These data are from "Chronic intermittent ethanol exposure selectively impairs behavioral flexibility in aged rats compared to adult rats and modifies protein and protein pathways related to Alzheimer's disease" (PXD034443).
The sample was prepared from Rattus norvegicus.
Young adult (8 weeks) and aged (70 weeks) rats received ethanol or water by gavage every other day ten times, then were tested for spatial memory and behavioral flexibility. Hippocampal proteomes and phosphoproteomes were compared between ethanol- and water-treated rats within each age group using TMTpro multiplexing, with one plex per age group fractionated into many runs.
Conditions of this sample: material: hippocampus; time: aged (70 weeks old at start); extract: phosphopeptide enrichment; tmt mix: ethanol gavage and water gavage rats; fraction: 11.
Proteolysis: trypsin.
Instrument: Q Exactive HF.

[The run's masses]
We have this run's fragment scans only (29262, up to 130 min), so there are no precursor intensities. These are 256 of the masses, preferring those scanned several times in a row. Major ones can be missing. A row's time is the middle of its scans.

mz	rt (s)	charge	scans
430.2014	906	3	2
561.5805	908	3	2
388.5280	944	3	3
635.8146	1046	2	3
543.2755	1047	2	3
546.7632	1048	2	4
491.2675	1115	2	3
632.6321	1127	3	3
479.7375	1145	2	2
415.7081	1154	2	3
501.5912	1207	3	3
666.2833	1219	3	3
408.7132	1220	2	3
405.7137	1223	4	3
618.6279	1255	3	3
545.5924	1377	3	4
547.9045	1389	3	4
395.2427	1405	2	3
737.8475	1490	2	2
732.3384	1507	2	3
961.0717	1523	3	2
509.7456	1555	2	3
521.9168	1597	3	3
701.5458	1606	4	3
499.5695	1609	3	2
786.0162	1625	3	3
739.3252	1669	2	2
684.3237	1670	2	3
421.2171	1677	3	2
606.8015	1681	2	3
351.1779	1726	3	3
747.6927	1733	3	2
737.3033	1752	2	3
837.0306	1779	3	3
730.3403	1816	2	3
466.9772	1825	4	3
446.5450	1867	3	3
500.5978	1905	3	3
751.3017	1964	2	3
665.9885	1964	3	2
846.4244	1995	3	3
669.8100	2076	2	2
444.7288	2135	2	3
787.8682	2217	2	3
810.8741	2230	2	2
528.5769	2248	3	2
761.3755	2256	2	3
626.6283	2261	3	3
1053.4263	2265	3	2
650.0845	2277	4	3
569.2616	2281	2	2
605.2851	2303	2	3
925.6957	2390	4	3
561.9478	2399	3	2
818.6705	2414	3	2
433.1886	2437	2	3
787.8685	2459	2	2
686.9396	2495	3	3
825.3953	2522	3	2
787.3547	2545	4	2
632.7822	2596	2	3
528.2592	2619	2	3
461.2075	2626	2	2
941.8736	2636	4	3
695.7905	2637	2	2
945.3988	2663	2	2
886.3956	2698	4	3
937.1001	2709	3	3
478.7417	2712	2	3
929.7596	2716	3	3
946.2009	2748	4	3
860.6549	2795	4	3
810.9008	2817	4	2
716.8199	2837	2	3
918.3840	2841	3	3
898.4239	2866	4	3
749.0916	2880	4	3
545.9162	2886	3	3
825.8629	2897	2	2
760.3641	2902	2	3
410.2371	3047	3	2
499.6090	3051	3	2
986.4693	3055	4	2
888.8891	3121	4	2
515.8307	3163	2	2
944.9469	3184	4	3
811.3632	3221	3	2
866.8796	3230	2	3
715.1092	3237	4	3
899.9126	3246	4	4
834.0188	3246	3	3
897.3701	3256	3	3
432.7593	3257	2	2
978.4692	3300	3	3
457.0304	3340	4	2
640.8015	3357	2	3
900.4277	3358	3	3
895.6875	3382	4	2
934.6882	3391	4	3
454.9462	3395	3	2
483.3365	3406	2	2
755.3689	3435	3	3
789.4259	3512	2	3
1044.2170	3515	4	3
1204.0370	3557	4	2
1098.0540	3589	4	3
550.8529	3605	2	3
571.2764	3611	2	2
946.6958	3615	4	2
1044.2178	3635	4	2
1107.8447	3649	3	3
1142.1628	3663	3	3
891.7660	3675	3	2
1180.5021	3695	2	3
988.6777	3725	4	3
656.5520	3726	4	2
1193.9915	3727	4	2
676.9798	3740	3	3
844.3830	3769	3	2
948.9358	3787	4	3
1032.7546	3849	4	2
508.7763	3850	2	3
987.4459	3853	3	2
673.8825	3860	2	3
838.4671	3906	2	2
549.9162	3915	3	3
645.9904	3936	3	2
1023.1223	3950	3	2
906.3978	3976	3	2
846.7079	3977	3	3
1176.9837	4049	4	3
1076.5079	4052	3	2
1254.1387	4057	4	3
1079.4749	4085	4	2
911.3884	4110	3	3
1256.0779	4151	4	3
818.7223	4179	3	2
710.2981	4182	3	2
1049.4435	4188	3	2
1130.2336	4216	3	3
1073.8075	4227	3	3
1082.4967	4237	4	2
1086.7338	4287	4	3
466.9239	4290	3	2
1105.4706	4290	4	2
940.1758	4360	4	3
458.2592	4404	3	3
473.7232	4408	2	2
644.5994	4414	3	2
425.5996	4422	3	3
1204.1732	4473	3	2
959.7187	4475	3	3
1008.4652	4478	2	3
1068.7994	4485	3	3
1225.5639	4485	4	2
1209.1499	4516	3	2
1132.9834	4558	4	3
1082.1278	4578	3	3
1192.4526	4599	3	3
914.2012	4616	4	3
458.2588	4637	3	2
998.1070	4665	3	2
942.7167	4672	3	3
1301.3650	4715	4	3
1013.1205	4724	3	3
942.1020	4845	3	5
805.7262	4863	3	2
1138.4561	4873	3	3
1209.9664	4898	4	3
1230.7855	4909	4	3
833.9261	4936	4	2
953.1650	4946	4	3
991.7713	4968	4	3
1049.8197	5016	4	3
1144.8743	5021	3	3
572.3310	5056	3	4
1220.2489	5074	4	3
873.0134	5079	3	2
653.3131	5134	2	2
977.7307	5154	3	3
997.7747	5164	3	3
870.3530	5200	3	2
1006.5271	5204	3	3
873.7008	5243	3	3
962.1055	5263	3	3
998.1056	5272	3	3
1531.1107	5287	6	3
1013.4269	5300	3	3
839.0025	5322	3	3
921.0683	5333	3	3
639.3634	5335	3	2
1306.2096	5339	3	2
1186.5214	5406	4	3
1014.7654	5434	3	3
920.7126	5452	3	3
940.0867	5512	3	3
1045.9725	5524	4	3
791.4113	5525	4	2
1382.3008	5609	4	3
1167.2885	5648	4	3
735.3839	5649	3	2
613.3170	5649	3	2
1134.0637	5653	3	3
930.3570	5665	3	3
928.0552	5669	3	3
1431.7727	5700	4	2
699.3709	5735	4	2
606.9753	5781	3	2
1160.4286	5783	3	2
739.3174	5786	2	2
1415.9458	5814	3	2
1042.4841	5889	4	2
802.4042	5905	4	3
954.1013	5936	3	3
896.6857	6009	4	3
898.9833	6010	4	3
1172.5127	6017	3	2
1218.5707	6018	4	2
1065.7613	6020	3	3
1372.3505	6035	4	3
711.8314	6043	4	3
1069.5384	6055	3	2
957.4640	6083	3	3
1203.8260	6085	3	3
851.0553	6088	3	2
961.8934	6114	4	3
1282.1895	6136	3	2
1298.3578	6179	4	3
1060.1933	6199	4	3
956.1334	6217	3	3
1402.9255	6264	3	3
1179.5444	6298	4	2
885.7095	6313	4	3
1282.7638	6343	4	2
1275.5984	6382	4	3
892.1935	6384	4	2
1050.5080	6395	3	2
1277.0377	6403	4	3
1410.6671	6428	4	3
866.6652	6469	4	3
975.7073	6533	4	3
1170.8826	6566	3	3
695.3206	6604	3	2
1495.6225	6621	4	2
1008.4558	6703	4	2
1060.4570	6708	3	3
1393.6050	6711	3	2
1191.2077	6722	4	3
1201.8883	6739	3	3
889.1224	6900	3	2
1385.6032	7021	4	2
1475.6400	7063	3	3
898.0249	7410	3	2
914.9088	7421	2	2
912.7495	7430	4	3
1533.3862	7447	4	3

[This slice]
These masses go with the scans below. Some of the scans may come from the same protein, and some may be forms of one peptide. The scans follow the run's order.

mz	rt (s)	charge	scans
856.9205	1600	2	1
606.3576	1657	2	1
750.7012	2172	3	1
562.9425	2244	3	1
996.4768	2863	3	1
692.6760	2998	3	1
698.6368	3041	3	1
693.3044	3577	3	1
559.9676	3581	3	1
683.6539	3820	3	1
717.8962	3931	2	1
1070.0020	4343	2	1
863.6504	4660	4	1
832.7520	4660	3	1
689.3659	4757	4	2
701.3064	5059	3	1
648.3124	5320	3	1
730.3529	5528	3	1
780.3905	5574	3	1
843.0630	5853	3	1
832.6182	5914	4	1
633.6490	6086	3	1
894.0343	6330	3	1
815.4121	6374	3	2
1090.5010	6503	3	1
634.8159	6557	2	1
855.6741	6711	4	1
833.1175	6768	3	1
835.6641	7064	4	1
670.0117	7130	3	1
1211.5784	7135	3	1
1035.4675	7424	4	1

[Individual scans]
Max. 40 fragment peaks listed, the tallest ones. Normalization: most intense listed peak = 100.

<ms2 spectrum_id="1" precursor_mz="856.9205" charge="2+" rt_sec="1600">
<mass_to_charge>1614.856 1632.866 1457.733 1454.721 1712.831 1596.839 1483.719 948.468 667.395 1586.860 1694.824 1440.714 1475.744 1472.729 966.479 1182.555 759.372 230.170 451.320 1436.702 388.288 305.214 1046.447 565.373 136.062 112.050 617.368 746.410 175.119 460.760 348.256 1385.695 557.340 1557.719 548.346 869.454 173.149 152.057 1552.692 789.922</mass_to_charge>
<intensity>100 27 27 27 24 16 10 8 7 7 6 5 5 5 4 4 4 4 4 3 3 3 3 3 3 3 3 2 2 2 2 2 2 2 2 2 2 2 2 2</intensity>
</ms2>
Peaks accounted for: 305.214 = whole tag | 451.320 = y1 | 548.346 = b2 | 617.368 = b3-H3PO4 | 667.395 = y3 | 746.410 = b4-H3PO4 | 869.454 = y5 | 948.468 = b6-H3PO4 | 1046.447 = b6 | 1712.831 = p
Ranking:
1. [TMTpro]-SRS[Phospho]ESDSEK[TMTpro]: 80%
2. [TMTpro]-S[Phospho]RSESDSEK[TMTpro]: 5%
Same sequence; the site is what is uncertain.
Protein: MSL complex subunit 2 (Msl2, A0A8I6AT15)

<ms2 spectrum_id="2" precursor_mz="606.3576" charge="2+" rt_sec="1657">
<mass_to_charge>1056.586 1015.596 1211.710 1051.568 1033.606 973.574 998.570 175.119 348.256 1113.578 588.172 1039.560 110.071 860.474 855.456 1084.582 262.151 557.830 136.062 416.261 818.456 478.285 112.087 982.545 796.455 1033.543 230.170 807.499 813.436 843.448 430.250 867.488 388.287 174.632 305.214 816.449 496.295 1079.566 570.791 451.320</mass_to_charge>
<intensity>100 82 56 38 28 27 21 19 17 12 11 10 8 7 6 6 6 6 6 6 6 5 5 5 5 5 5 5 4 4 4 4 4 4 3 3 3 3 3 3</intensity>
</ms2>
Peaks accounted for: 112.087 = R-NH3 immonium | 175.119 = y1 | 305.214 = whole tag | 416.261 = y4 | 796.455 = b4 | 867.488 = b5 | 1211.710 = p
Ranking:
1. K[TMTpro]YAEAVAR: 50%
2. [TMTpro]-KYAEAVAR: 5%
Same sequence; the site is what is uncertain.
Protein: Phosphoglycerate kinase 1 (Pgk1, P16617), if the peptide is right

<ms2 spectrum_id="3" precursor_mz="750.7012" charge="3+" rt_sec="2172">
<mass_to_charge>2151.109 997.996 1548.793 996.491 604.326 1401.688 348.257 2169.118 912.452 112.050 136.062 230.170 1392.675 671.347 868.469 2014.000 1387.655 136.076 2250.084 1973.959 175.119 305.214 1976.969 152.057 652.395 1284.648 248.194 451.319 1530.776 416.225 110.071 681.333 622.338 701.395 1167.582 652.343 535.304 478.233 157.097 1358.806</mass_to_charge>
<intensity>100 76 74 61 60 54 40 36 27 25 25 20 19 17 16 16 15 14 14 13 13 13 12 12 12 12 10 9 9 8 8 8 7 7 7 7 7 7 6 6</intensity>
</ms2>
Peaks accounted for: 305.214 = whole tag | 478.233 = b5 2+ | 535.304 = b2 | 604.326 = b3-H3PO4 | 652.395 = y3 | 681.333 = int. PRQPSD | 868.469 = y5 | 1167.582 = y8 | 1284.648 = b9-H3PO4 | 1530.776 = y11-H2O | 1548.793 = y11 | 2250.084 = p
Ranking:
1. [TMTpro]-TES[Phospho]PRQPSDTDK[TMTpro]NS: 90%
Protein: U3 small nucleolar RNA-associated protein 15 homolog (Utp15, A2RRU3)

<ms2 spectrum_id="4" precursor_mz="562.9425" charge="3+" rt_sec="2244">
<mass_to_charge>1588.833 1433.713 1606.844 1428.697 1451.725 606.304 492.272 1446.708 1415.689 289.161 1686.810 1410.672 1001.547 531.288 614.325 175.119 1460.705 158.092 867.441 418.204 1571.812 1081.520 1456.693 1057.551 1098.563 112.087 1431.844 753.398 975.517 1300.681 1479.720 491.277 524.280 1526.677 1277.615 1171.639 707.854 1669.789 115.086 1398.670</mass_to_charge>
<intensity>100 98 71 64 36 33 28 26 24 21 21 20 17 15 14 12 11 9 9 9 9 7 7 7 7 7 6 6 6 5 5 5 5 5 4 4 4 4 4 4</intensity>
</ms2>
Peaks accounted for: 112.087 = R-NH3 immonium | 158.092 = y1-NH3 | 175.119 = y1 | 289.161 = y3 | 418.204 = y4 | 491.277 = b2 | 492.272 = y9-H3PO4 2+ | 531.288 = y5 | 606.304 = b3 | 614.325 = y6-H3PO4 | 975.517 = b6 | 1081.520 = y9 | 1098.563 = y10-H3PO4 | 1171.639 = b8-H3PO4 | 1300.681 = b9-H3PO4 | 1686.810 = p
Ranking:
1. [TMTpro]-GEDVNRT[Phospho]LEGGR: 99%
Protein: Myotrophin (Mtpn, P62775)

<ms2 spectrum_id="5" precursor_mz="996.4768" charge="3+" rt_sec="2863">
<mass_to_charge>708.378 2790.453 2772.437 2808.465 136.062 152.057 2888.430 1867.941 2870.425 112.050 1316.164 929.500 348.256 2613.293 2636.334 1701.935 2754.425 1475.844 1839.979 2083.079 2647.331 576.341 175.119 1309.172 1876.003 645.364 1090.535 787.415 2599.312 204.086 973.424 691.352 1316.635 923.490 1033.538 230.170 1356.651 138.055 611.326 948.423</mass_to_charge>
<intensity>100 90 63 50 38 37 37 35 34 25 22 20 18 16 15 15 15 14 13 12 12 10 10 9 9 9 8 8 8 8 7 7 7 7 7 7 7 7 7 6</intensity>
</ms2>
Peaks accounted for: 175.119 = y1 | 576.341 = b2 | 611.326 = y6 | 645.364 = b3-H3PO4 | 691.352 = y7-NH3 | 708.378 = y7 | 787.415 = b8 2+ | 923.490 = y15-H3PO4 2+ | 973.424 = b5 | 1090.535 = y11-H3PO4 | 1475.844 = b8-H3PO4 | 1701.935 = b10-H3PO4
Ranking:
1. [TMTpro]-RDS[Phospho]TEAPK[TMTpro]PESS[Phospho]PEPPPGQGR: 50%
2. [TMTpro]-RDS[Phospho]TEAPK[TMTpro]PES[Phospho]SPEPPPGQGR: 25%
3. [TMTpro]-RDST[Phospho]EAPK[TMTpro]PESS[Phospho]PEPPPGQGR: 10%
Same sequence; the site is what is uncertain.
Protein: Integrator complex subunit 1 (Ints1, F1M8D7)

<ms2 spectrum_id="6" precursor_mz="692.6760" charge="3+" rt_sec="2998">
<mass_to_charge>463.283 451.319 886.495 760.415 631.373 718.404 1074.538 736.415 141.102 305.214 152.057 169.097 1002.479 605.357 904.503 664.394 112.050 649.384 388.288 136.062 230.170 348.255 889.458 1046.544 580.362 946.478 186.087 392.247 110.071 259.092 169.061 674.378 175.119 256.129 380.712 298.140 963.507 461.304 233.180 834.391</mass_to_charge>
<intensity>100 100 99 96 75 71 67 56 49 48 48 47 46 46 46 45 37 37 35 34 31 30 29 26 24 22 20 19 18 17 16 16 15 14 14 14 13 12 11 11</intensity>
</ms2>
Peaks accounted for: 141.102 = int. AP-CO | 169.097 = int. AP | 186.087 = int. GQ | 256.129 = int. PAS | 259.092 = int. EE | 298.140 = int. PAE | 305.214 = whole tag | 392.247 = b1 | 451.319 = y1 | 463.283 = b2 | 580.362 = y2 | 631.373 = b4 | 649.384 = y3-H3PO4 | 736.415 = y4-H3PO4 | 760.415 = b5 | 834.391 = y4 | 889.458 = b6 | 904.503 = y6-H3PO4 | 946.478 = b7 | 1002.479 = y6 | 1046.544 = a8 | 1074.538 = b8
Ranking:
1. [TMTpro]-SAPAEEGQPASS[Phospho]EK[TMTpro]: 90%
2. [TMTpro]-SAPAEEGQPAS[Phospho]SEK[TMTpro]: 10%
Same sequence; the site is what is uncertain.
Protein: Spermatogenesis associated, serine-rich 2 (Spats2, A0A8I6ANK6)

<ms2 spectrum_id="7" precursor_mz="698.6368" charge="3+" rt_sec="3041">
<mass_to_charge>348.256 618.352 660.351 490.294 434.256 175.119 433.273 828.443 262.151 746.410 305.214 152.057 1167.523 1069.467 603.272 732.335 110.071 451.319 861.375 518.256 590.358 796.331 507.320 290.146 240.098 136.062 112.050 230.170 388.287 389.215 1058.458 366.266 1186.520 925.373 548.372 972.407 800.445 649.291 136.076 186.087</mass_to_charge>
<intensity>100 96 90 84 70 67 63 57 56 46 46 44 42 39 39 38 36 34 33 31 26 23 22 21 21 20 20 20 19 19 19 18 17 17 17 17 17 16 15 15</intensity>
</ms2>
Peaks accounted for: 175.119 = y1 | 290.146 = y2 | 305.214 = whole tag | 389.215 = y3 | 433.273 = b2 | 490.294 = b3 | 518.256 = y4 | 590.358 = a4 | 618.352 = b4 | 649.291 = y5 | 732.335 = y6-CH4SO | 746.410 = b5 | 796.331 = y6 | 861.375 = y7-CH4SO | 925.373 = y7
Ranking:
1. [TMTpro]-GAGQQQS[Phospho]QEM[Oxidation]MEVDR: 90%
2. [TMTpro]-GAGQQQS[Phospho]QEMM[Oxidation]EVDR: 10%
Same sequence; the site is what is uncertain.
Protein: Protein phosphatase 1 regulatory subunit 7 (Ppp1r7, Q5HZV9)

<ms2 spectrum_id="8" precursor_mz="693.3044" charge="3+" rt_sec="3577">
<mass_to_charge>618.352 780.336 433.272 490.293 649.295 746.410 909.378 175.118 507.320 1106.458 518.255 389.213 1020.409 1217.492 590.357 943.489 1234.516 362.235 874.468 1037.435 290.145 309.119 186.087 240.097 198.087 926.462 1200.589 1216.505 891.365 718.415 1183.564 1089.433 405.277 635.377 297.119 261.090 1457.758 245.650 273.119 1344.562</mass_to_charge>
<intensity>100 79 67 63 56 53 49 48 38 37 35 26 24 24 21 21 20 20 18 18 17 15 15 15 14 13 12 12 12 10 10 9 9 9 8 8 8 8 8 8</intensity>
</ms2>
Compared with scan 7, this peptide measures about 16.00 Da lighter. The peaks in common include that scan's b3, b4, b5, y1, y2, y3, y4 and y5. Shifted by that mass: scan 7's y6 to 780.336, y7 to 909.378.
Peaks accounted for: 175.118 = y1 | 186.087 = int. GQ | 261.090 = int. EM | 273.119 = y2-NH3 | 290.145 = y2 | 362.235 = b1 | 389.213 = y3 | 405.277 = a2 | 433.272 = b2 | 490.293 = b3 | 518.255 = y4 | 590.357 = a4 | 618.352 = b4 | 649.295 = y5 | 718.415 = a5 | 746.410 = b5 | 780.336 = y6 | 874.468 = b6 | 891.365 = y7-H2O | 909.378 = y7 | 943.489 = b7-H3PO4 | 1020.409 = y8-NH3 | 1037.435 = y8 | 1106.458 = y9-H3PO4 | 1200.589 = b9-H3PO4 | 1234.516 = y10-H3PO4
Ranking:
1. [TMTpro]-GAGQQQS[Phospho]QEMMEVDR: 99%
Protein: Protein phosphatase 1 regulatory subunit 7 (Ppp1r7, Q5HZV9)

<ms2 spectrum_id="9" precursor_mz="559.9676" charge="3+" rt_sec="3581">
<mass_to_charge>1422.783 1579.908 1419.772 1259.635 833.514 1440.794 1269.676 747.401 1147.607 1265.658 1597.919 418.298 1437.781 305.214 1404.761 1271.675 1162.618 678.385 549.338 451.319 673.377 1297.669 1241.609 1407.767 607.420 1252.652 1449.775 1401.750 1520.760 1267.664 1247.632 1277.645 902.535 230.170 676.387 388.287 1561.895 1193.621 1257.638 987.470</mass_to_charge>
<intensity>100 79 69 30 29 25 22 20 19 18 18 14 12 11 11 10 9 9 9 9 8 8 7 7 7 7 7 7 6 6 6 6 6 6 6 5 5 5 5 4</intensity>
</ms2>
Peaks accounted for: 305.214 = whole tag | 418.298 = b1 | 451.319 = y1 | 549.338 = b2 | 607.420 = y2 | 678.385 = b3 | 747.401 = b4-H3PO4 | 833.514 = y4 | 902.535 = y5-H3PO4 | 1162.618 = y7-H3PO4
Ranking:
1. [TMTpro]-IMES[Phospho]PERK[TMTpro]: 99%
Protein: Disks large-associated protein 2 (Dlgap2, P97837)

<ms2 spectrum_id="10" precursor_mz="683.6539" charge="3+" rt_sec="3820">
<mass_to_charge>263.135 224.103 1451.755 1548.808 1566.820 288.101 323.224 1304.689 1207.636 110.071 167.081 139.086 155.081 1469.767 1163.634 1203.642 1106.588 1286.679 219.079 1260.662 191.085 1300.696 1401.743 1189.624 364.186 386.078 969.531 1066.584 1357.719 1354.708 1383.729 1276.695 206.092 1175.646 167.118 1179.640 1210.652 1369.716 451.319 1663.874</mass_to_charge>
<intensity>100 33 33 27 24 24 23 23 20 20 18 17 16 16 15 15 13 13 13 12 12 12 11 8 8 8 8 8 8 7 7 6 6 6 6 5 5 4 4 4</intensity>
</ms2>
Peaks accounted for: no assignments
Ranking: not identified

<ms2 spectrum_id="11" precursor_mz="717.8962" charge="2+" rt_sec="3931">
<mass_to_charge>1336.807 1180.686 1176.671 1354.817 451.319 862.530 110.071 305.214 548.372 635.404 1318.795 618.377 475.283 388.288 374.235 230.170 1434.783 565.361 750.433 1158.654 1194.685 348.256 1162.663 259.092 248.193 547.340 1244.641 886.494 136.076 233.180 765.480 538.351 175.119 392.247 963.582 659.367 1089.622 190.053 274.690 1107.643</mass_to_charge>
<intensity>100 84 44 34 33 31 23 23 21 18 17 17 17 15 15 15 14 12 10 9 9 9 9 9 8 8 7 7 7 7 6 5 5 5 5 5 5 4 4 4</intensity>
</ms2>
Peaks accounted for: 305.214 = whole tag | 374.235 = y4-H2O 2+ | 392.247 = b1 | 451.319 = y1 | 475.283 = b2-H3PO4 | 565.361 = y2 | 659.367 = b4-H3PO4 | 765.480 = y4 | 862.530 = y5 | 886.494 = b6-H3PO4 | 1434.783 = p
Ranking:
1. [TMTpro]-ST[Phospho]PSLNK[TMTpro]: 50%
2. [TMTpro]-S[Phospho]TPSLNK[TMTpro]: 45%
Same sequence; the site is what is uncertain.
Protein: Furry-like protein (Fry, C0IXW6)

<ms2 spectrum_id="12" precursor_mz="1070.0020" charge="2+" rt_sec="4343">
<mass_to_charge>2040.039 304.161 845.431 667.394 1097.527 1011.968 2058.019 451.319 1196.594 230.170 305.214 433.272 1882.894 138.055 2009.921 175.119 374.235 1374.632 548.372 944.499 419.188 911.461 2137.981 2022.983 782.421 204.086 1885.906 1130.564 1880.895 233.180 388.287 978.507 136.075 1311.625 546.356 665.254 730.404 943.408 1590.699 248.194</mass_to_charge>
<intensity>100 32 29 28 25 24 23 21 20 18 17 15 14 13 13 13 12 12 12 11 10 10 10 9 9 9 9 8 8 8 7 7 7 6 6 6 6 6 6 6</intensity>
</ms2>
Peaks accounted for: 305.214 = whole tag | 451.319 = y1 | 667.394 = y3 | 730.404 = b4-H3PO4 | 782.421 = y4 | 845.431 = b5-H3PO4 | 911.461 = y5 | 943.408 = b5 | 944.499 = b6-H3PO4 | 1097.527 = y7 | 1130.564 = b8-H3PO4 | 1196.594 = y8 | 1311.625 = y9 | 1374.632 = b10-H3PO4 | 1590.699 = b12-H3PO4
Ranking:
1. [TMTpro]-S[Phospho]LNEDVGEEDSEK[TMTpro]: 99%
Protein: Regulator of G-protein signaling 12 (Rgs12, O08774)

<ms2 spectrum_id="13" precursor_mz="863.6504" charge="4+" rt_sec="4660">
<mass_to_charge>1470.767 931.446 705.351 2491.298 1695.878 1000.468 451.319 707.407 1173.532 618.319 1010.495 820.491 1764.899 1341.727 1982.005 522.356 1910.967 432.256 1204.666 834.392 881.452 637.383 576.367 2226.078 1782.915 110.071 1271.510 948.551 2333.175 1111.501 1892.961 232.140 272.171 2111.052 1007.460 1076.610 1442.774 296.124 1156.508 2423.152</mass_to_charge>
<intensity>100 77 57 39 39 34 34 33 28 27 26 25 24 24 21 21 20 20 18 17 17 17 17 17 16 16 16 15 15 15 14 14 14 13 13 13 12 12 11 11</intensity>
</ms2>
Peaks accounted for: 110.071 = H immonium | 232.140 = y2 | 432.256 = y4 | 576.367 = b3 | 618.319 = y6 | 705.351 = y7 | 707.407 = b4 | 820.491 = b5 | 834.392 = y8 | 931.446 = y9 | 948.551 = b6 | 1000.468 = y10-H3PO4 | 1076.610 = b7 | 1204.666 = b8 | 1341.727 = b9 | 1442.774 = a10 | 1470.767 = b10 | 1695.878 = b12 | 1764.899 = b13-H2O | 1782.915 = b13 | 1892.961 = b14-H2O | 1910.967 = b14 | 1982.005 = b15 | 2111.052 = b16 | 2226.078 = b17 | 2423.152 = b19-H3PO4
Ranking:
1. [TMTpro]-VATMLQQQHEPQSQAEDQS[Phospho]PESGESLGR: 99%
Protein: SZT2 subunit of KICSTOR complex (Szt2, D3ZUQ8)

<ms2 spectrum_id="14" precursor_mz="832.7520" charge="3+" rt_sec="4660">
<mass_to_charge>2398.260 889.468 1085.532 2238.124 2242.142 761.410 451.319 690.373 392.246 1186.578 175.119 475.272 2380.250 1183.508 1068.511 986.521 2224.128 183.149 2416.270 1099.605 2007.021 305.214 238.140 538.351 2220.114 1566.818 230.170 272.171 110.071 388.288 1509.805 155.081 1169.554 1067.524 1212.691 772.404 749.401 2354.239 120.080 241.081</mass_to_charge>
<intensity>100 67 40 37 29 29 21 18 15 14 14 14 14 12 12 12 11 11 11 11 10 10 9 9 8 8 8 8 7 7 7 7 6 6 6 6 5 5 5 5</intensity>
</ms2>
Peaks accounted for: 155.081 = int. GP | 175.119 = y1 | 238.140 = y4 2+ | 305.214 = whole tag | 392.246 = b1 | 475.272 = y4 | 690.373 = b5 | 761.410 = b6 | 772.404 = y7-H3PO4 | 889.468 = b8 | 986.521 = b9 | 1085.532 = y10-H3PO4 | 1099.605 = b10 | 1183.508 = y10 | 1186.578 = y11-H3PO4 | 1212.691 = b11 | 1509.805 = y14-H3PO4 | 1566.818 = y15-H3PO4 | 2007.021 = y21-H3PO4
Ranking:
1. [TMTpro]-SPSGGAAGPLLTPSQ[Deamidated]S[Phospho]LDGSRR: 90%
Protein: Potassium channel tetramerization domain containing 12 (Kctd12, A0A8I5Y7I2)

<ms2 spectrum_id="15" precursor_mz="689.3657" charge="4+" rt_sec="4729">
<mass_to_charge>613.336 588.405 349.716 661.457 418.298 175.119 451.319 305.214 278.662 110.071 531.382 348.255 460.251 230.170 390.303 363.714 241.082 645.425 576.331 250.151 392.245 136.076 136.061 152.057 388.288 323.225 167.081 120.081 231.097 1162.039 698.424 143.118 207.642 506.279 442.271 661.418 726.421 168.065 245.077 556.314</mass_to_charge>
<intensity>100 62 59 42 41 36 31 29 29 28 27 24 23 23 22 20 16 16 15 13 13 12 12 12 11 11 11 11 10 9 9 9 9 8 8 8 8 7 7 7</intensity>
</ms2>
Peaks accounted for: 110.071 = H immonium | 175.119 = y1 | 250.151 = b2 2+ | 278.662 = b3 2+ | 305.214 = whole tag | 363.714 = b5 2+ | 442.271 = b1 | 460.251 = y4 | 506.279 = b8 2+ | 556.314 = b3 | 613.336 = b4 | 661.418 = int. LK[TMTpro]D | 698.424 = a5 | 726.421 = b5
Ranking:
1. [TMTpro]-HGGGIVADLSQQS[Phospho]LK[TMTpro]DGVER: 50%
2. [TMTpro]-HGGGIVADLS[Phospho]QQSLK[TMTpro]DGVER: 40%
Same sequence; the site is what is uncertain.
Protein: Protein phosphatase 1 regulatory subunit 7 (Ppp1r7, Q5HZV9)

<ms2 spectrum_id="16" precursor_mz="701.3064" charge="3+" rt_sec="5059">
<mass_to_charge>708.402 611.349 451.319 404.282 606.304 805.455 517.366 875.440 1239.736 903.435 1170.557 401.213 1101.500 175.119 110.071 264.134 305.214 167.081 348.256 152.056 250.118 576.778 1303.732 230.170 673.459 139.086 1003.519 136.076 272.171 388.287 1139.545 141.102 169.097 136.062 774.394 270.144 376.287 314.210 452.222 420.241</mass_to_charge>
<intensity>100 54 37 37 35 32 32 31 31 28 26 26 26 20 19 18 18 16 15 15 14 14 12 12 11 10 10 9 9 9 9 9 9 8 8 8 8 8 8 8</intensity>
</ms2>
Peaks accounted for: 175.119 = y1 | 305.214 = whole tag | 401.213 = y3 | 420.241 = b1 | 606.304 = b3 | 611.349 = y5 | 708.402 = y6 | 774.394 = b5-H3PO4 | 805.455 = y7 | 903.435 = b6-H3PO4 | 1003.519 = y9-H3PO4 | 1101.500 = y9
Ranking:
1. [TMTpro]-DADVS[Phospho]EES[Phospho]PPPLPER: 99%
Protein: Tyrosine-protein phosphatase non-receptor type 12 (Ptpn12, A6K5C4)

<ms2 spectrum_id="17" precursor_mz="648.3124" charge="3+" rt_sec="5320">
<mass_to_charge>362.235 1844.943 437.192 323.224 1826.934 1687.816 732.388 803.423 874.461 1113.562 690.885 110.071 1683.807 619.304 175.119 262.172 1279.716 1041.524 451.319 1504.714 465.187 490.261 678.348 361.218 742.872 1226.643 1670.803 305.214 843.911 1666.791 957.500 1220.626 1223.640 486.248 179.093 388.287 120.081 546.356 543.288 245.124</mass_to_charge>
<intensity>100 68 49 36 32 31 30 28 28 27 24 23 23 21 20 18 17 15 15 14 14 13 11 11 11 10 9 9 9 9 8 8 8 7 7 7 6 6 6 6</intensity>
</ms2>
Peaks accounted for: no assignments
Ranking: no peptide assigned

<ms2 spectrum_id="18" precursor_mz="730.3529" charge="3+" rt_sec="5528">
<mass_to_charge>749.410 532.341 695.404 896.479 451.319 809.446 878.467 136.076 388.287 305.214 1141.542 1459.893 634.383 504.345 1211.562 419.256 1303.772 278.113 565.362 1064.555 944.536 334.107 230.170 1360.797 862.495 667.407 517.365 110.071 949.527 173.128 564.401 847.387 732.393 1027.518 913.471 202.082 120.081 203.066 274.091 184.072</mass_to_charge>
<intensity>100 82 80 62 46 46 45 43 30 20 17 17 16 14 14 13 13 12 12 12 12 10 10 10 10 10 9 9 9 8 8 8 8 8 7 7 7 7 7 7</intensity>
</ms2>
Peaks accounted for: 136.076 = Y immonium | 184.072 = int. NS-H2O | 202.082 = int. NS | 203.066 = int. DS | 278.113 = int. YN | 305.214 = whole tag | 334.107 = int. SMD | 419.256 = b2 | 451.319 = y1 | 504.345 = a3 | 532.341 = b3 | 565.362 = y2 | 634.383 = y3-H3PO4 | 667.407 = a4 | 695.404 = b4 | 749.410 = y4-H3PO4 | 809.446 = b5 | 847.387 = y4 | 862.495 = y5-H3PO4 | 878.467 = b6-H2O | 896.479 = b6 | 949.527 = y6-H3PO4 | 1027.518 = b7 | 1064.555 = y7-H3PO4 | 1211.562 = b9-H2O
Ranking:
1. [TMTpro]-GGLYNSMDSLDS[Phospho]NK[TMTpro]: 99%
Protein: Disks large-associated protein 2 (Dlgap2, P97837)

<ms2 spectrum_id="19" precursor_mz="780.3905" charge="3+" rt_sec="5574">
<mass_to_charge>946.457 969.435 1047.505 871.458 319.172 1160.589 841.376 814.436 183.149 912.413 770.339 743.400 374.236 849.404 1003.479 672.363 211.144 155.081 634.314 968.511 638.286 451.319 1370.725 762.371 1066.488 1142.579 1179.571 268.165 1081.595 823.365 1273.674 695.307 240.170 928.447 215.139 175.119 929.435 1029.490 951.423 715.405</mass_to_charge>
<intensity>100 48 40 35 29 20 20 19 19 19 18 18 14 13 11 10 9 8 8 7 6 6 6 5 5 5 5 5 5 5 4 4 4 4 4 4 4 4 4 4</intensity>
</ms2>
Peaks accounted for: 155.081 = int. GP | 175.119 = y1 | 183.149 = int. PL-CO | 211.144 = int. PL | 215.139 = int. LT | 268.165 = int. GPL | 319.172 = y3 | 634.314 = y6 | 638.286 = b3-H2O | 672.363 = b5-H3PO4 | 695.307 = b4-H2O | 743.400 = b6-H3PO4 | 762.371 = y7 | 770.339 = b5 | 814.436 = b7-H3PO4 | 823.365 = b6-H2O | 841.376 = b6 | 849.404 = y8 | 871.458 = b8-H3PO4 | 912.413 = b7 | 928.447 = y9-H2O | 929.435 = y9-NH3 | 946.457 = y9 | 951.423 = b8-H2O | 968.511 = b9-H3PO4 | 969.435 = b8 | 1029.490 = y10-H2O | 1047.505 = y10 | 1066.488 = b9 | 1081.595 = b10-H3PO4 | 1142.579 = y11-H2O | 1160.589 = y11 | 1179.571 = b10 | 1273.674 = y12 | 1370.725 = y13
Ranking:
1. [TMTpro]-S[Phospho]PSGGAAGPLLTPSQSLDGSR: 98%
Protein: Potassium channel tetramerization domain containing 12 (Kctd12, A0A8I5Y7I2)

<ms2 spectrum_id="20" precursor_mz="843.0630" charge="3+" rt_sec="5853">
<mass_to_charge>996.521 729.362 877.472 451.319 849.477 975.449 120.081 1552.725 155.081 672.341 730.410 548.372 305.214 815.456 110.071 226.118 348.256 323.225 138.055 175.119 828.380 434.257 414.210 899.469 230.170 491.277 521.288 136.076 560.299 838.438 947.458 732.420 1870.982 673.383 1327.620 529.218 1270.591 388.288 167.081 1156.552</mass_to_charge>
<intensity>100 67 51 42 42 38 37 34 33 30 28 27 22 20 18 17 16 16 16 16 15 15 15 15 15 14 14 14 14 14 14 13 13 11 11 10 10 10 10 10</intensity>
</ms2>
Peaks accounted for: 120.081 = F immonium | 155.081 = int. PG | 175.119 = y1 | 226.118 = int. PGA | 305.214 = whole tag | 348.256 = a1 | 414.210 = y5-NH3 | 491.277 = b2 | 560.299 = b3-H3PO4 | 672.341 = y8 | 673.383 = b4-H3PO4 | 729.362 = y9 | 730.410 = b5-H3PO4 | 828.380 = b5 | 877.472 = b6-H3PO4 | 899.469 = y11 | 947.458 = a6 | 975.449 = b6 | 996.521 = y12 | 1156.552 = y13 | 1270.591 = y15 | 1327.620 = y16 | 1552.725 = y19
Ranking:
1. [TMTpro]-ADS[Phospho]LGFPGAGGGC[Carbamidomethyl]PGLGPGSAAGGR: 99%
Protein: Phosphodiesterase (Pde10a, A0ABK0M1D1)

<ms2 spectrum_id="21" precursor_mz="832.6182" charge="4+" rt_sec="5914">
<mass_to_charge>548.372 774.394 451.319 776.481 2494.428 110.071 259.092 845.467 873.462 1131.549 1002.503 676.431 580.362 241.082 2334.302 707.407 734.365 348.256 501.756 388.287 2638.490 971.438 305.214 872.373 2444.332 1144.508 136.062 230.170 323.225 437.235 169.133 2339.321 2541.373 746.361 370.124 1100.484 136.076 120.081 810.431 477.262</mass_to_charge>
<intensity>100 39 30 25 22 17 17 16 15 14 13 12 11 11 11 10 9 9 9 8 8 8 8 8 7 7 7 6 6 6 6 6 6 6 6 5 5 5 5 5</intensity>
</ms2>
Peaks accounted for: 241.082 = int. EE-H2O | 259.092 = int. EE | 305.214 = whole tag | 451.319 = y1 | 477.262 = b2 | 548.372 = y2 | 676.431 = y4 | 774.394 = b5-H3PO4 | 872.373 = b5 | 873.462 = b6-H3PO4 | 971.438 = b6 | 1002.503 = b7-H3PO4 | 1100.484 = b7 | 1131.549 = b8-H3PO4
Ranking:
1. [TMTpro]-GDLS[Phospho]DVEEEEEEEM[Oxidation]DVDEATGAPK[TMTpro]: 90%
Protein: Paired amphipathic helix protein Sin3a (Sin3a, D3ZBP2)

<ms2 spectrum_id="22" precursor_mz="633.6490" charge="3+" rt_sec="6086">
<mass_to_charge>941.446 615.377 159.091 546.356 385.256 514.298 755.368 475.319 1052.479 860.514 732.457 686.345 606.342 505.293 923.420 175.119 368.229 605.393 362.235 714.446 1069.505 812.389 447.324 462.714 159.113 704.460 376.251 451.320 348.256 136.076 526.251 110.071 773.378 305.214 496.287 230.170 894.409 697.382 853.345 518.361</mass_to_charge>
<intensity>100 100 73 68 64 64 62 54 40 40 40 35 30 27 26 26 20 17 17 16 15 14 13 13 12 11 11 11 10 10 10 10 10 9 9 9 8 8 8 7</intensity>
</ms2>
Peaks accounted for: 159.091 = W immonium | 175.119 = y1 | 305.214 = whole tag | 362.235 = b1 | 368.229 = y3-NH3 | 385.256 = y3 | 447.324 = a2 | 475.319 = b2 | 496.287 = y4-H2O | 514.298 = y4 | 518.361 = a3 | 546.356 = b3 | 615.377 = b4-H2O | 686.345 = y6 | 704.460 = a5 | 714.446 = b5-H2O | 732.457 = b5 | 755.368 = y7-H3PO4 | 853.345 = y7 | 860.514 = b6 | 941.446 = y8-H3PO4 | 1069.505 = y9-H3PO4
Ranking:
1. [TMTpro]-GLASVQWS[Phospho]GDEPLR: 99%
Protein: LisH domain-containing protein ARMC9 (Armc9, A1A5P5)

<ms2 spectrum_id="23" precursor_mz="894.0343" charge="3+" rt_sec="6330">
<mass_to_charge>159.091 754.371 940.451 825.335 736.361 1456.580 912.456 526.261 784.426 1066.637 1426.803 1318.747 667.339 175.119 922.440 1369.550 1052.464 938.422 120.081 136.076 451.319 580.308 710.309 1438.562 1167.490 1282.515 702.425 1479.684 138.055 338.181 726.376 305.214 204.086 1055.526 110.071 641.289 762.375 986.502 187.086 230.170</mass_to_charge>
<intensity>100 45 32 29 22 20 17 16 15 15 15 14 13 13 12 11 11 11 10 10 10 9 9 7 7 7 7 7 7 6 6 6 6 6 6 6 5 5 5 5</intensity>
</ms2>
Peaks accounted for: 136.076 = Y immonium | 159.091 = W immonium | 175.119 = y1 | 305.214 = whole tag | 338.181 = y2 | 526.261 = y4 | 580.308 = b3 | 641.289 = y5 | 667.339 = b4 | 710.309 = y6-H3PO4 | 726.376 = a5 | 736.361 = b5-H2O | 754.371 = b5 | 825.335 = y7-H3PO4 | 912.456 = a6 | 922.440 = b6-H2O | 938.422 = y8-H3PO4 | 940.451 = b6 | 1052.464 = y9-H3PO4 | 1167.490 = y10-H3PO4 | 1282.515 = y11-H3PO4 | 1369.550 = y12-H3PO4 | 1456.580 = y13-H3PO4
Ranking:
1. [TMTpro]-SGMSSWWSSDDNLDS[Phospho]DSTYR: 99%
Protein: Disks large-associated protein 2 (Dlgap2, P97837)

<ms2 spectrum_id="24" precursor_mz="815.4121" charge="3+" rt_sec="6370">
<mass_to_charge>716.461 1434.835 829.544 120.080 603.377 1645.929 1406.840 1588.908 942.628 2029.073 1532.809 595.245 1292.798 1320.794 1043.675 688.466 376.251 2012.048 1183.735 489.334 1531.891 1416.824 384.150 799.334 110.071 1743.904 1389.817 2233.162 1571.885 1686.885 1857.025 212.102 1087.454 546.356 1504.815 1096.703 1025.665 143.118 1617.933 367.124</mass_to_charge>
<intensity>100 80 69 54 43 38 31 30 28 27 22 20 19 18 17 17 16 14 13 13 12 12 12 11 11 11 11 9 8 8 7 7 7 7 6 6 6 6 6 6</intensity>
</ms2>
Peaks accounted for: no assignments
Ranking: none found

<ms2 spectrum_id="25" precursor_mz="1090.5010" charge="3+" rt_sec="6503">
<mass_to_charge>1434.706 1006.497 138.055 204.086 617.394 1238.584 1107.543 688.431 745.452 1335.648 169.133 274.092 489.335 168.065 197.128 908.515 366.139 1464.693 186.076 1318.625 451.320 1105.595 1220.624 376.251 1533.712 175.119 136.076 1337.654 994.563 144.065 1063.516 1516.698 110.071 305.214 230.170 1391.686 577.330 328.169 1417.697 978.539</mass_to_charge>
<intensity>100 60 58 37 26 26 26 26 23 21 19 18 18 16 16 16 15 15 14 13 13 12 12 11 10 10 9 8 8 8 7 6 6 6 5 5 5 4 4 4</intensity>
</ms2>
Peaks accounted for: 136.076 = Y immonium | 169.133 = int. PV-CO | 175.119 = y1 | 197.128 = int. PV | 305.214 = whole tag | 328.169 = int. PVM | 376.251 = b1 | 489.335 = b2 | 577.330 = y5 | 617.394 = b3 | 688.431 = b4 | 745.452 = b5 | 908.515 = b6 | 1006.497 = y9 | 1105.595 = b8-H3PO4 | 1107.543 = y10 | 1220.624 = b9-H3PO4 | 1238.584 = y11 | 1335.648 = b10-H3PO4 | 1337.654 = y12 | 1434.706 = y13 | 1464.693 = b11-H3PO4
Ranking:
1. [TMTpro]-AIQAGYS[Phospho]QDDEC[Carbamidomethyl]IPVMTPSNMTSTIR: 99%
Protein: Disks large-associated protein 2 (Dlgap2, P97837)

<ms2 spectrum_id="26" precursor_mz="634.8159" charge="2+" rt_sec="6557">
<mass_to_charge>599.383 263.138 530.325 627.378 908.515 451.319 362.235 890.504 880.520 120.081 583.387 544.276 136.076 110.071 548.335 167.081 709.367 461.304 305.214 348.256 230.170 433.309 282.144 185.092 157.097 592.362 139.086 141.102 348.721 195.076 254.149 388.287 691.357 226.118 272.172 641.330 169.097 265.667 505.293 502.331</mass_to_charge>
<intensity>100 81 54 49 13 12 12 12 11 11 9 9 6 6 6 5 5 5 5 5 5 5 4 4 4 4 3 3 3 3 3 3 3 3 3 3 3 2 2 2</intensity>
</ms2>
Peaks accounted for: 120.081 = F immonium | 157.097 = int. PS-CO | 167.081 = int. PS-H2O | 185.092 = int. PS | 263.138 = y2 | 282.144 = int. PPS | 305.214 = whole tag | 362.235 = b1 | 433.309 = a2 | 461.304 = b2 | 530.325 = b3-H3PO4 | 544.276 = y5 | 627.378 = b4-H3PO4 | 641.330 = y6 | 908.515 = b7-H3PO4
Ranking:
1. [TMTpro]-GVS[Phospho]PPPSPF: 98%
Protein: Furry-like protein (Fry, C0IXW6)

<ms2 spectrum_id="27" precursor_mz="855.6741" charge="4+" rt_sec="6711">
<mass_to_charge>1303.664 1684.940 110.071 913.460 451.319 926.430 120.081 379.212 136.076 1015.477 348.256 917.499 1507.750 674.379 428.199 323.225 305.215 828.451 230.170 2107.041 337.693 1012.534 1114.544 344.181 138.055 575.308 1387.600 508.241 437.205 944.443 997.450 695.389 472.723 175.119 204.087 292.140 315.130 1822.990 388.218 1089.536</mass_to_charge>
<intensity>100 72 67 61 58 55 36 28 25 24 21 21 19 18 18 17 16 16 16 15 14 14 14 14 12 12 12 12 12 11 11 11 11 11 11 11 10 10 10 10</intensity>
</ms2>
Peaks accounted for: 110.071 = H immonium | 120.081 = F immonium | 292.140 = int. PGH | 305.215 = whole tag | 315.130 = int. QAD | 451.319 = y1 | 674.379 = b4-H3PO4 | 695.389 = y3 | 913.460 = y5 | 917.499 = b7-H3PO4 | 926.430 = b6-H2O | 944.443 = b6 | 1012.534 = y6 | 1015.477 = b7 | 1089.536 = y17 2+ | 1114.544 = b8 | 1303.664 = y9 | 1507.750 = y11 | 2107.041 = y16
Ranking:
1. [TMTpro]-SNS[Phospho]VTAAVQADLELEGFPGHVSMEDK[TMTpro]: 55%
2. [TMTpro]-S[Phospho]NSVTAAVQADLELEGFPGHVSMEDK[TMTpro]: 45%
Same sequence; the site is what is uncertain.
Protein: Disks large-associated protein 2 (Dlgap2, P97837)

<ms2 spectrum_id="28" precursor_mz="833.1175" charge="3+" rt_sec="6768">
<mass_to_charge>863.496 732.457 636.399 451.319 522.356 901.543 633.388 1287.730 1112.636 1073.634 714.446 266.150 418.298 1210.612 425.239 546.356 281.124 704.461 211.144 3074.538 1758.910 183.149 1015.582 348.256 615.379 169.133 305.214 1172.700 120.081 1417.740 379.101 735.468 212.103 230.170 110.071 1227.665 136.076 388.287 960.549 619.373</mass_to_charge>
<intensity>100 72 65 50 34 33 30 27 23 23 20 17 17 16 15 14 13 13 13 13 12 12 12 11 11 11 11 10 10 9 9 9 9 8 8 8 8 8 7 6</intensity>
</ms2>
Peaks accounted for: 183.149 = int. PL-CO | 211.144 = int. PL | 212.103 = int. PN | 305.214 = whole tag | 379.101 = int. PNS[Phospho] | 418.298 = b1 | 425.239 = int. PLVD | 451.319 = y1 | 522.356 = y2 | 546.356 = b2 | 615.379 = b3-H2O | 619.373 = y3-NH3 | 633.388 = b3 | 636.399 = y3 | 704.461 = a4 | 714.446 = b4-H2O | 732.457 = b4 | 735.468 = y4 | 863.496 = b5 | 901.543 = y6-H3PO4 | 960.549 = b6 | 1015.582 = y7-H3PO4 | 1073.634 = b7 | 1112.636 = y8-H3PO4 | 1172.700 = b8 | 1210.612 = y8 | 1227.665 = y9-H3PO4 | 1287.730 = b9
Ranking:
1. [TMTpro]-LQSVMPLVDPNS[Phospho]PVNAK[TMTpro]: 99%
Protein: Furry-like protein (Fry, C0IXW6)

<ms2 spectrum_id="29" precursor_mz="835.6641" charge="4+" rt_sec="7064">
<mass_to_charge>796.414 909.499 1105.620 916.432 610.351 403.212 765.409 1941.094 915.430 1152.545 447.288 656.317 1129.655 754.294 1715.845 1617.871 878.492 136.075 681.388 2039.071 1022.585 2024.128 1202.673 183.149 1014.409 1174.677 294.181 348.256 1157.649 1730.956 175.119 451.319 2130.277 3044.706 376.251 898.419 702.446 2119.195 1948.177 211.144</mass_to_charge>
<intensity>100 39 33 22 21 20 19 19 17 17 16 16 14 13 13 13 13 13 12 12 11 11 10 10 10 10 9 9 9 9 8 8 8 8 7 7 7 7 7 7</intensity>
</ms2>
Peaks accounted for: 136.075 = Y immonium | 175.119 = y1 | 183.149 = int. PL-CO | 211.144 = int. PL | 348.256 = a1 | 376.251 = b1 | 403.212 = y3 | 447.288 = b2 | 610.351 = b3 | 656.317 = y6-H3PO4 | 681.388 = b4 | 754.294 = y6 | 796.414 = b5 | 898.419 = y12-H2O 2+ | 909.499 = b6 | 916.432 = y8-H3PO4 | 1014.409 = y8 | 1022.585 = b7 | 1105.620 = b8-H3PO4 | 1202.673 = b9-H3PO4 | 1715.845 = y12-H3PO4 | 1948.177 = b13-H3PO4 | 2039.071 = y15-H3PO4
Ranking:
1. [TMTpro]-AAYADLLT[Phospho]PLISK[TMTpro]LS[Phospho]PYPSS[Phospho]PMR: 80%
2. [TMTpro]-AAYADLLT[Phospho]PLISK[TMTpro]LS[Phospho]PYPS[Phospho]SPMR: 10%
Same sequence; the site is what is uncertain.
Protein: WD repeat domain 47 (Wdr47, G3V9M3)

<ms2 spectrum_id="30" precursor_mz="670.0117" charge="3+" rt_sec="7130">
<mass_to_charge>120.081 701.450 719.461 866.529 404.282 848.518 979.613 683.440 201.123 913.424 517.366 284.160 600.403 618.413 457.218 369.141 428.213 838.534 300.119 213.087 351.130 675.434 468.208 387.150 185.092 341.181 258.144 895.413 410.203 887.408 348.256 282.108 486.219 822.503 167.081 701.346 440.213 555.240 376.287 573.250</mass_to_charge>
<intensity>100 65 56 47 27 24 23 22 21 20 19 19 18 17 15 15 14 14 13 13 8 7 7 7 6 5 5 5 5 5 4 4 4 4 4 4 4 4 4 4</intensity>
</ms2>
Peaks accounted for: 120.081 = F immonium | 185.092 = int. PD-CO | 201.123 = y2-H3PO4 | 213.087 = int. PD | 282.108 = int. PDS-H2O | 300.119 = int. PDS | 376.287 = a1 | 387.150 = int. PDSS | 404.282 = b1 | 486.219 = int. PDSSV | 517.366 = b2 | 573.250 = int. PDSSVS | 600.403 = b3-H2O | 618.413 = b3 | 701.450 = b4-H2O | 719.461 = b4 | 838.534 = a5 | 848.518 = b5-H2O | 866.529 = b5 | 979.613 = b6
Ranking:
1. [TMTpro]-VLTTFLPDSSVSGTS[Phospho]L: 45%
2. [TMTpro]-VLTTFLPDSSVS[Phospho]GTSL: 15%
3. [TMTpro]-VLTTFLPDSS[Phospho]VSGTSL: 10%
4. [TMTpro]-VLTTFLPDS[Phospho]SVSGTSL: 10%
Same sequence; the site is what is uncertain.
Protein: Furry-like protein (Fry, C0IXW6)

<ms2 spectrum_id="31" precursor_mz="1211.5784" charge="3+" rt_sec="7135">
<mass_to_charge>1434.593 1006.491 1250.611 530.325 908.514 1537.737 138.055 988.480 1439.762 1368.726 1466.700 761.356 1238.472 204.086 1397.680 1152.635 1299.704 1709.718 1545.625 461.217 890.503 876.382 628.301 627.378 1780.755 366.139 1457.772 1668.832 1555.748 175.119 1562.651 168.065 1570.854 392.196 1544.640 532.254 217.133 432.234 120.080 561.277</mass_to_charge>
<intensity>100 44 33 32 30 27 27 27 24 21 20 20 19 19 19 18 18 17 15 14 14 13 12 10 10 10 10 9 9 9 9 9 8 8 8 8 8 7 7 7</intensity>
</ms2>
Peaks accounted for: 120.080 = F immonium | 175.119 = y1 | 392.196 = int. PFF | 432.234 = y3 | 530.325 = b3-H3PO4 | 561.277 = y4 | 627.378 = b4-H3PO4 | 628.301 = b3 | 761.356 = y6 | 876.382 = y7 | 908.514 = b7-H3PO4 | 988.480 = b7-H2O | 1006.491 = b7 | 1152.635 = b9-H3PO4 | 1238.472 = y10 | 1250.611 = b9 | 1299.704 = b10-H3PO4 | 1397.680 = b10 | 1434.593 = y12 | 1457.772 = b12-H3PO4 | 1466.700 = b11-H2O | 1537.737 = b12-H2O | 1544.640 = y13-H2O | 1545.625 = y13-NH3 | 1555.748 = b12 | 1562.651 = y13 | 1570.854 = b13-H3PO4 | 1668.832 = b13 | 1709.718 = y14 | 1780.755 = y15
Ranking:
1. [TMTpro]-GVS[Phospho]PPPSPFFSAILAAFQPVSC[Carbamidomethyl]DDAEEAWR: 99%
Protein: Furry-like protein (Fry, C0IXW6)

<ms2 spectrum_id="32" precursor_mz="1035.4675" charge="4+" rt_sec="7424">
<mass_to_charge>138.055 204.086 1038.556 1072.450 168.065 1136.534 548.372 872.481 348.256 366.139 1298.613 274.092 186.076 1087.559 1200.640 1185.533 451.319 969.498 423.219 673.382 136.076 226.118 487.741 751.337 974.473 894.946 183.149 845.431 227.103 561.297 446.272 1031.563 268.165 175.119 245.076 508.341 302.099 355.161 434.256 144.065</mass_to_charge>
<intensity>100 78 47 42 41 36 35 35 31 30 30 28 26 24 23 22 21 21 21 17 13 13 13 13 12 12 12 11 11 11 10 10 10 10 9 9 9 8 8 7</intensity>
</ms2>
Peaks accounted for: 136.076 = Y immonium | 175.119 = y1 | 226.118 = int. GAP | 268.165 = int. PLG | 302.099 = int. GDE | 355.161 = int. EPQ | 434.256 = b1 | 446.272 = y4 | 561.297 = y5 | 673.382 = b4-H3PO4 | 845.431 = b6-H3PO4 | 872.481 = y8 | 974.473 = b7-H3PO4 | 1038.556 = y10-H3PO4 | 1072.450 = b7 | 1087.559 = b8-H3PO4 | 1136.534 = y10 | 1185.533 = b8 | 1200.640 = b9-H3PO4 | 1298.613 = b9
Ranking:
1. [TMTpro]-EGS[Phospho]LGDELLPLGYAEPEPQEGAS[Phospho]AGAPS[Phospho]PTLDLASR: 70%
2. [TMTpro]-EGS[Phospho]LGDELLPLGY[Phospho]AEPEPQEGASAGAPS[Phospho]PTLDLASR: 20%
Same sequence; the site is what is uncertain.
Protein: Potassium channel tetramerization domain containing 12 (Kctd12, A0A8I5Y7I2)

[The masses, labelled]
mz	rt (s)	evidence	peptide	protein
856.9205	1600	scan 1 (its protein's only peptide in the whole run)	[TMTpro]-SRS[Phospho]ESDSEK[TMTpro] (site uncertain)	Msl2 (rests on one peptide)
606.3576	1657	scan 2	K[TMTpro]YAEAVAR (uncertain)	Pgk1, if the peptide is right
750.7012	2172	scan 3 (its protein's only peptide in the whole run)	[TMTpro]-TES[Phospho]PRQPSDTDK[TMTpro]NS	Utp15 (rests on one peptide)
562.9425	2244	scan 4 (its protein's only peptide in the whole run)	[TMTpro]-GEDVNRT[Phospho]LEGGR	Mtpn (rests on one peptide)
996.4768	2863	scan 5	[TMTpro]-RDS[Phospho]TEAPK[TMTpro]PESS[Phospho]PEPPPGQGR (site uncertain)	Ints1
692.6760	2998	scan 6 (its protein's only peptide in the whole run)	[TMTpro]-SAPAEEGQPASS[Phospho]EK[TMTpro] (site uncertain)	Spats2 (rests on one peptide)
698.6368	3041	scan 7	[TMTpro]-GAGQQQS[Phospho]QEM[Oxidation]MEVDR (site uncertain)	Ppp1r7
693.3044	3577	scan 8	[TMTpro]-GAGQQQS[Phospho]QEMMEVDR	Ppp1r7
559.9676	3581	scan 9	[TMTpro]-IMES[Phospho]PERK[TMTpro]	Dlgap2
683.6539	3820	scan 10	unlabelled	-
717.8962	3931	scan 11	[TMTpro]-ST[Phospho]PSLNK[TMTpro] (site uncertain)	Fry
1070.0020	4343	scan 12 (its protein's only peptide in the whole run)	[TMTpro]-S[Phospho]LNEDVGEEDSEK[TMTpro]	Rgs12 (rests on one peptide)
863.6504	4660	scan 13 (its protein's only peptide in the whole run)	[TMTpro]-VATMLQQQHEPQSQAEDQS[Phospho]PESGESLGR	Szt2 (rests on one peptide)
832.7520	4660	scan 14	[TMTpro]-SPSGGAAGPLLTPSQ[Deamidated]S[Phospho]LDGSRR	Kctd12
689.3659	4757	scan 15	[TMTpro]-HGGGIVADLSQQS[Phospho]LK[TMTpro]DGVER (site uncertain)	Ppp1r7
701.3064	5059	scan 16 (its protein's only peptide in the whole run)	[TMTpro]-DADVS[Phospho]EES[Phospho]PPPLPER	Ptpn12 (rests on one peptide)
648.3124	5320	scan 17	unlabelled	-
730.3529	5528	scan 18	[TMTpro]-GGLYNSMDSLDS[Phospho]NK[TMTpro]	Dlgap2
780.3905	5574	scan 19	[TMTpro]-S[Phospho]PSGGAAGPLLTPSQSLDGSR	Kctd12
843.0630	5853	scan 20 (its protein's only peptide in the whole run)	[TMTpro]-ADS[Phospho]LGFPGAGGGC[Carbamidomethyl]PGLGPGSAAGGR	Pde10a (rests on one peptide)
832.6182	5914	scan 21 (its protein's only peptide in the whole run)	[TMTpro]-GDLS[Phospho]DVEEEEEEEM[Oxidation]DVDEATGAPK[TMTpro]	Sin3a (rests on one peptide)
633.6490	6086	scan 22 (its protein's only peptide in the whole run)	[TMTpro]-GLASVQWS[Phospho]GDEPLR	Armc9 (rests on one peptide)
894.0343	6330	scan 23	[TMTpro]-SGMSSWWSSDDNLDS[Phospho]DSTYR	Dlgap2
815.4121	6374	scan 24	unlabelled	-
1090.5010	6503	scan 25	[TMTpro]-AIQAGYS[Phospho]QDDEC[Carbamidomethyl]IPVMTPSNMTSTIR	Dlgap2
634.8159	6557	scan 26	[TMTpro]-GVS[Phospho]PPPSPF	Fry
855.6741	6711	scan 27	[TMTpro]-SNS[Phospho]VTAAVQADLELEGFPGHVSMEDK[TMTpro] (site uncertain)	Dlgap2
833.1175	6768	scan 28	[TMTpro]-LQSVMPLVDPNS[Phospho]PVNAK[TMTpro]	Fry
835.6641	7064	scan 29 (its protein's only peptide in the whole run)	[TMTpro]-AAYADLLT[Phospho]PLISK[TMTpro]LS[Phospho]PYPSS[Phospho]PMR (site uncertain)	Wdr47 (rests on one peptide)
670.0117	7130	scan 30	[TMTpro]-VLTTFLPDSSVSGTS[Phospho]L (site uncertain)	Fry
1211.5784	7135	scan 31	[TMTpro]-GVS[Phospho]PPPSPFFSAILAAFQPVSC[Carbamidomethyl]DDAEEAWR	Fry
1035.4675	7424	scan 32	[TMTpro]-EGS[Phospho]LGDELLPLGYAEPEPQEGAS[Phospho]AGAPS[Phospho]PTLDLASR (site uncertain)	Kctd12

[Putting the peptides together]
- Scans 7, 8 and 15: 2 peptides of Protein phosphatase 1 regulatory subunit 7 (Ppp1r7, Q5HZV9). These scans cover residues 6-20 and 35-54 of its 360 residues.
- Scans 9, 18, 23, 25 and 27: 5 peptides of Disks large-associated protein 2 (Dlgap2, P97837). These scans cover residues 294-313, 578-603, 662-675, 774-799 and 980-987 of its 1059 residues.
- Scans 11, 26, 28, 30 and 31: 5 peptides of Furry-like protein (Fry, C0IXW6). These scans cover residues 883-899, 2506-2512, 2654-2683 and 2996-3011 of its 3011 residues.
- Scans 14, 19 and 32: 3 peptides of Potassium channel tetramerization domain containing 12 (Kctd12, A0A8I5Y7I2). These scans cover residues 151-208 of its 327 residues.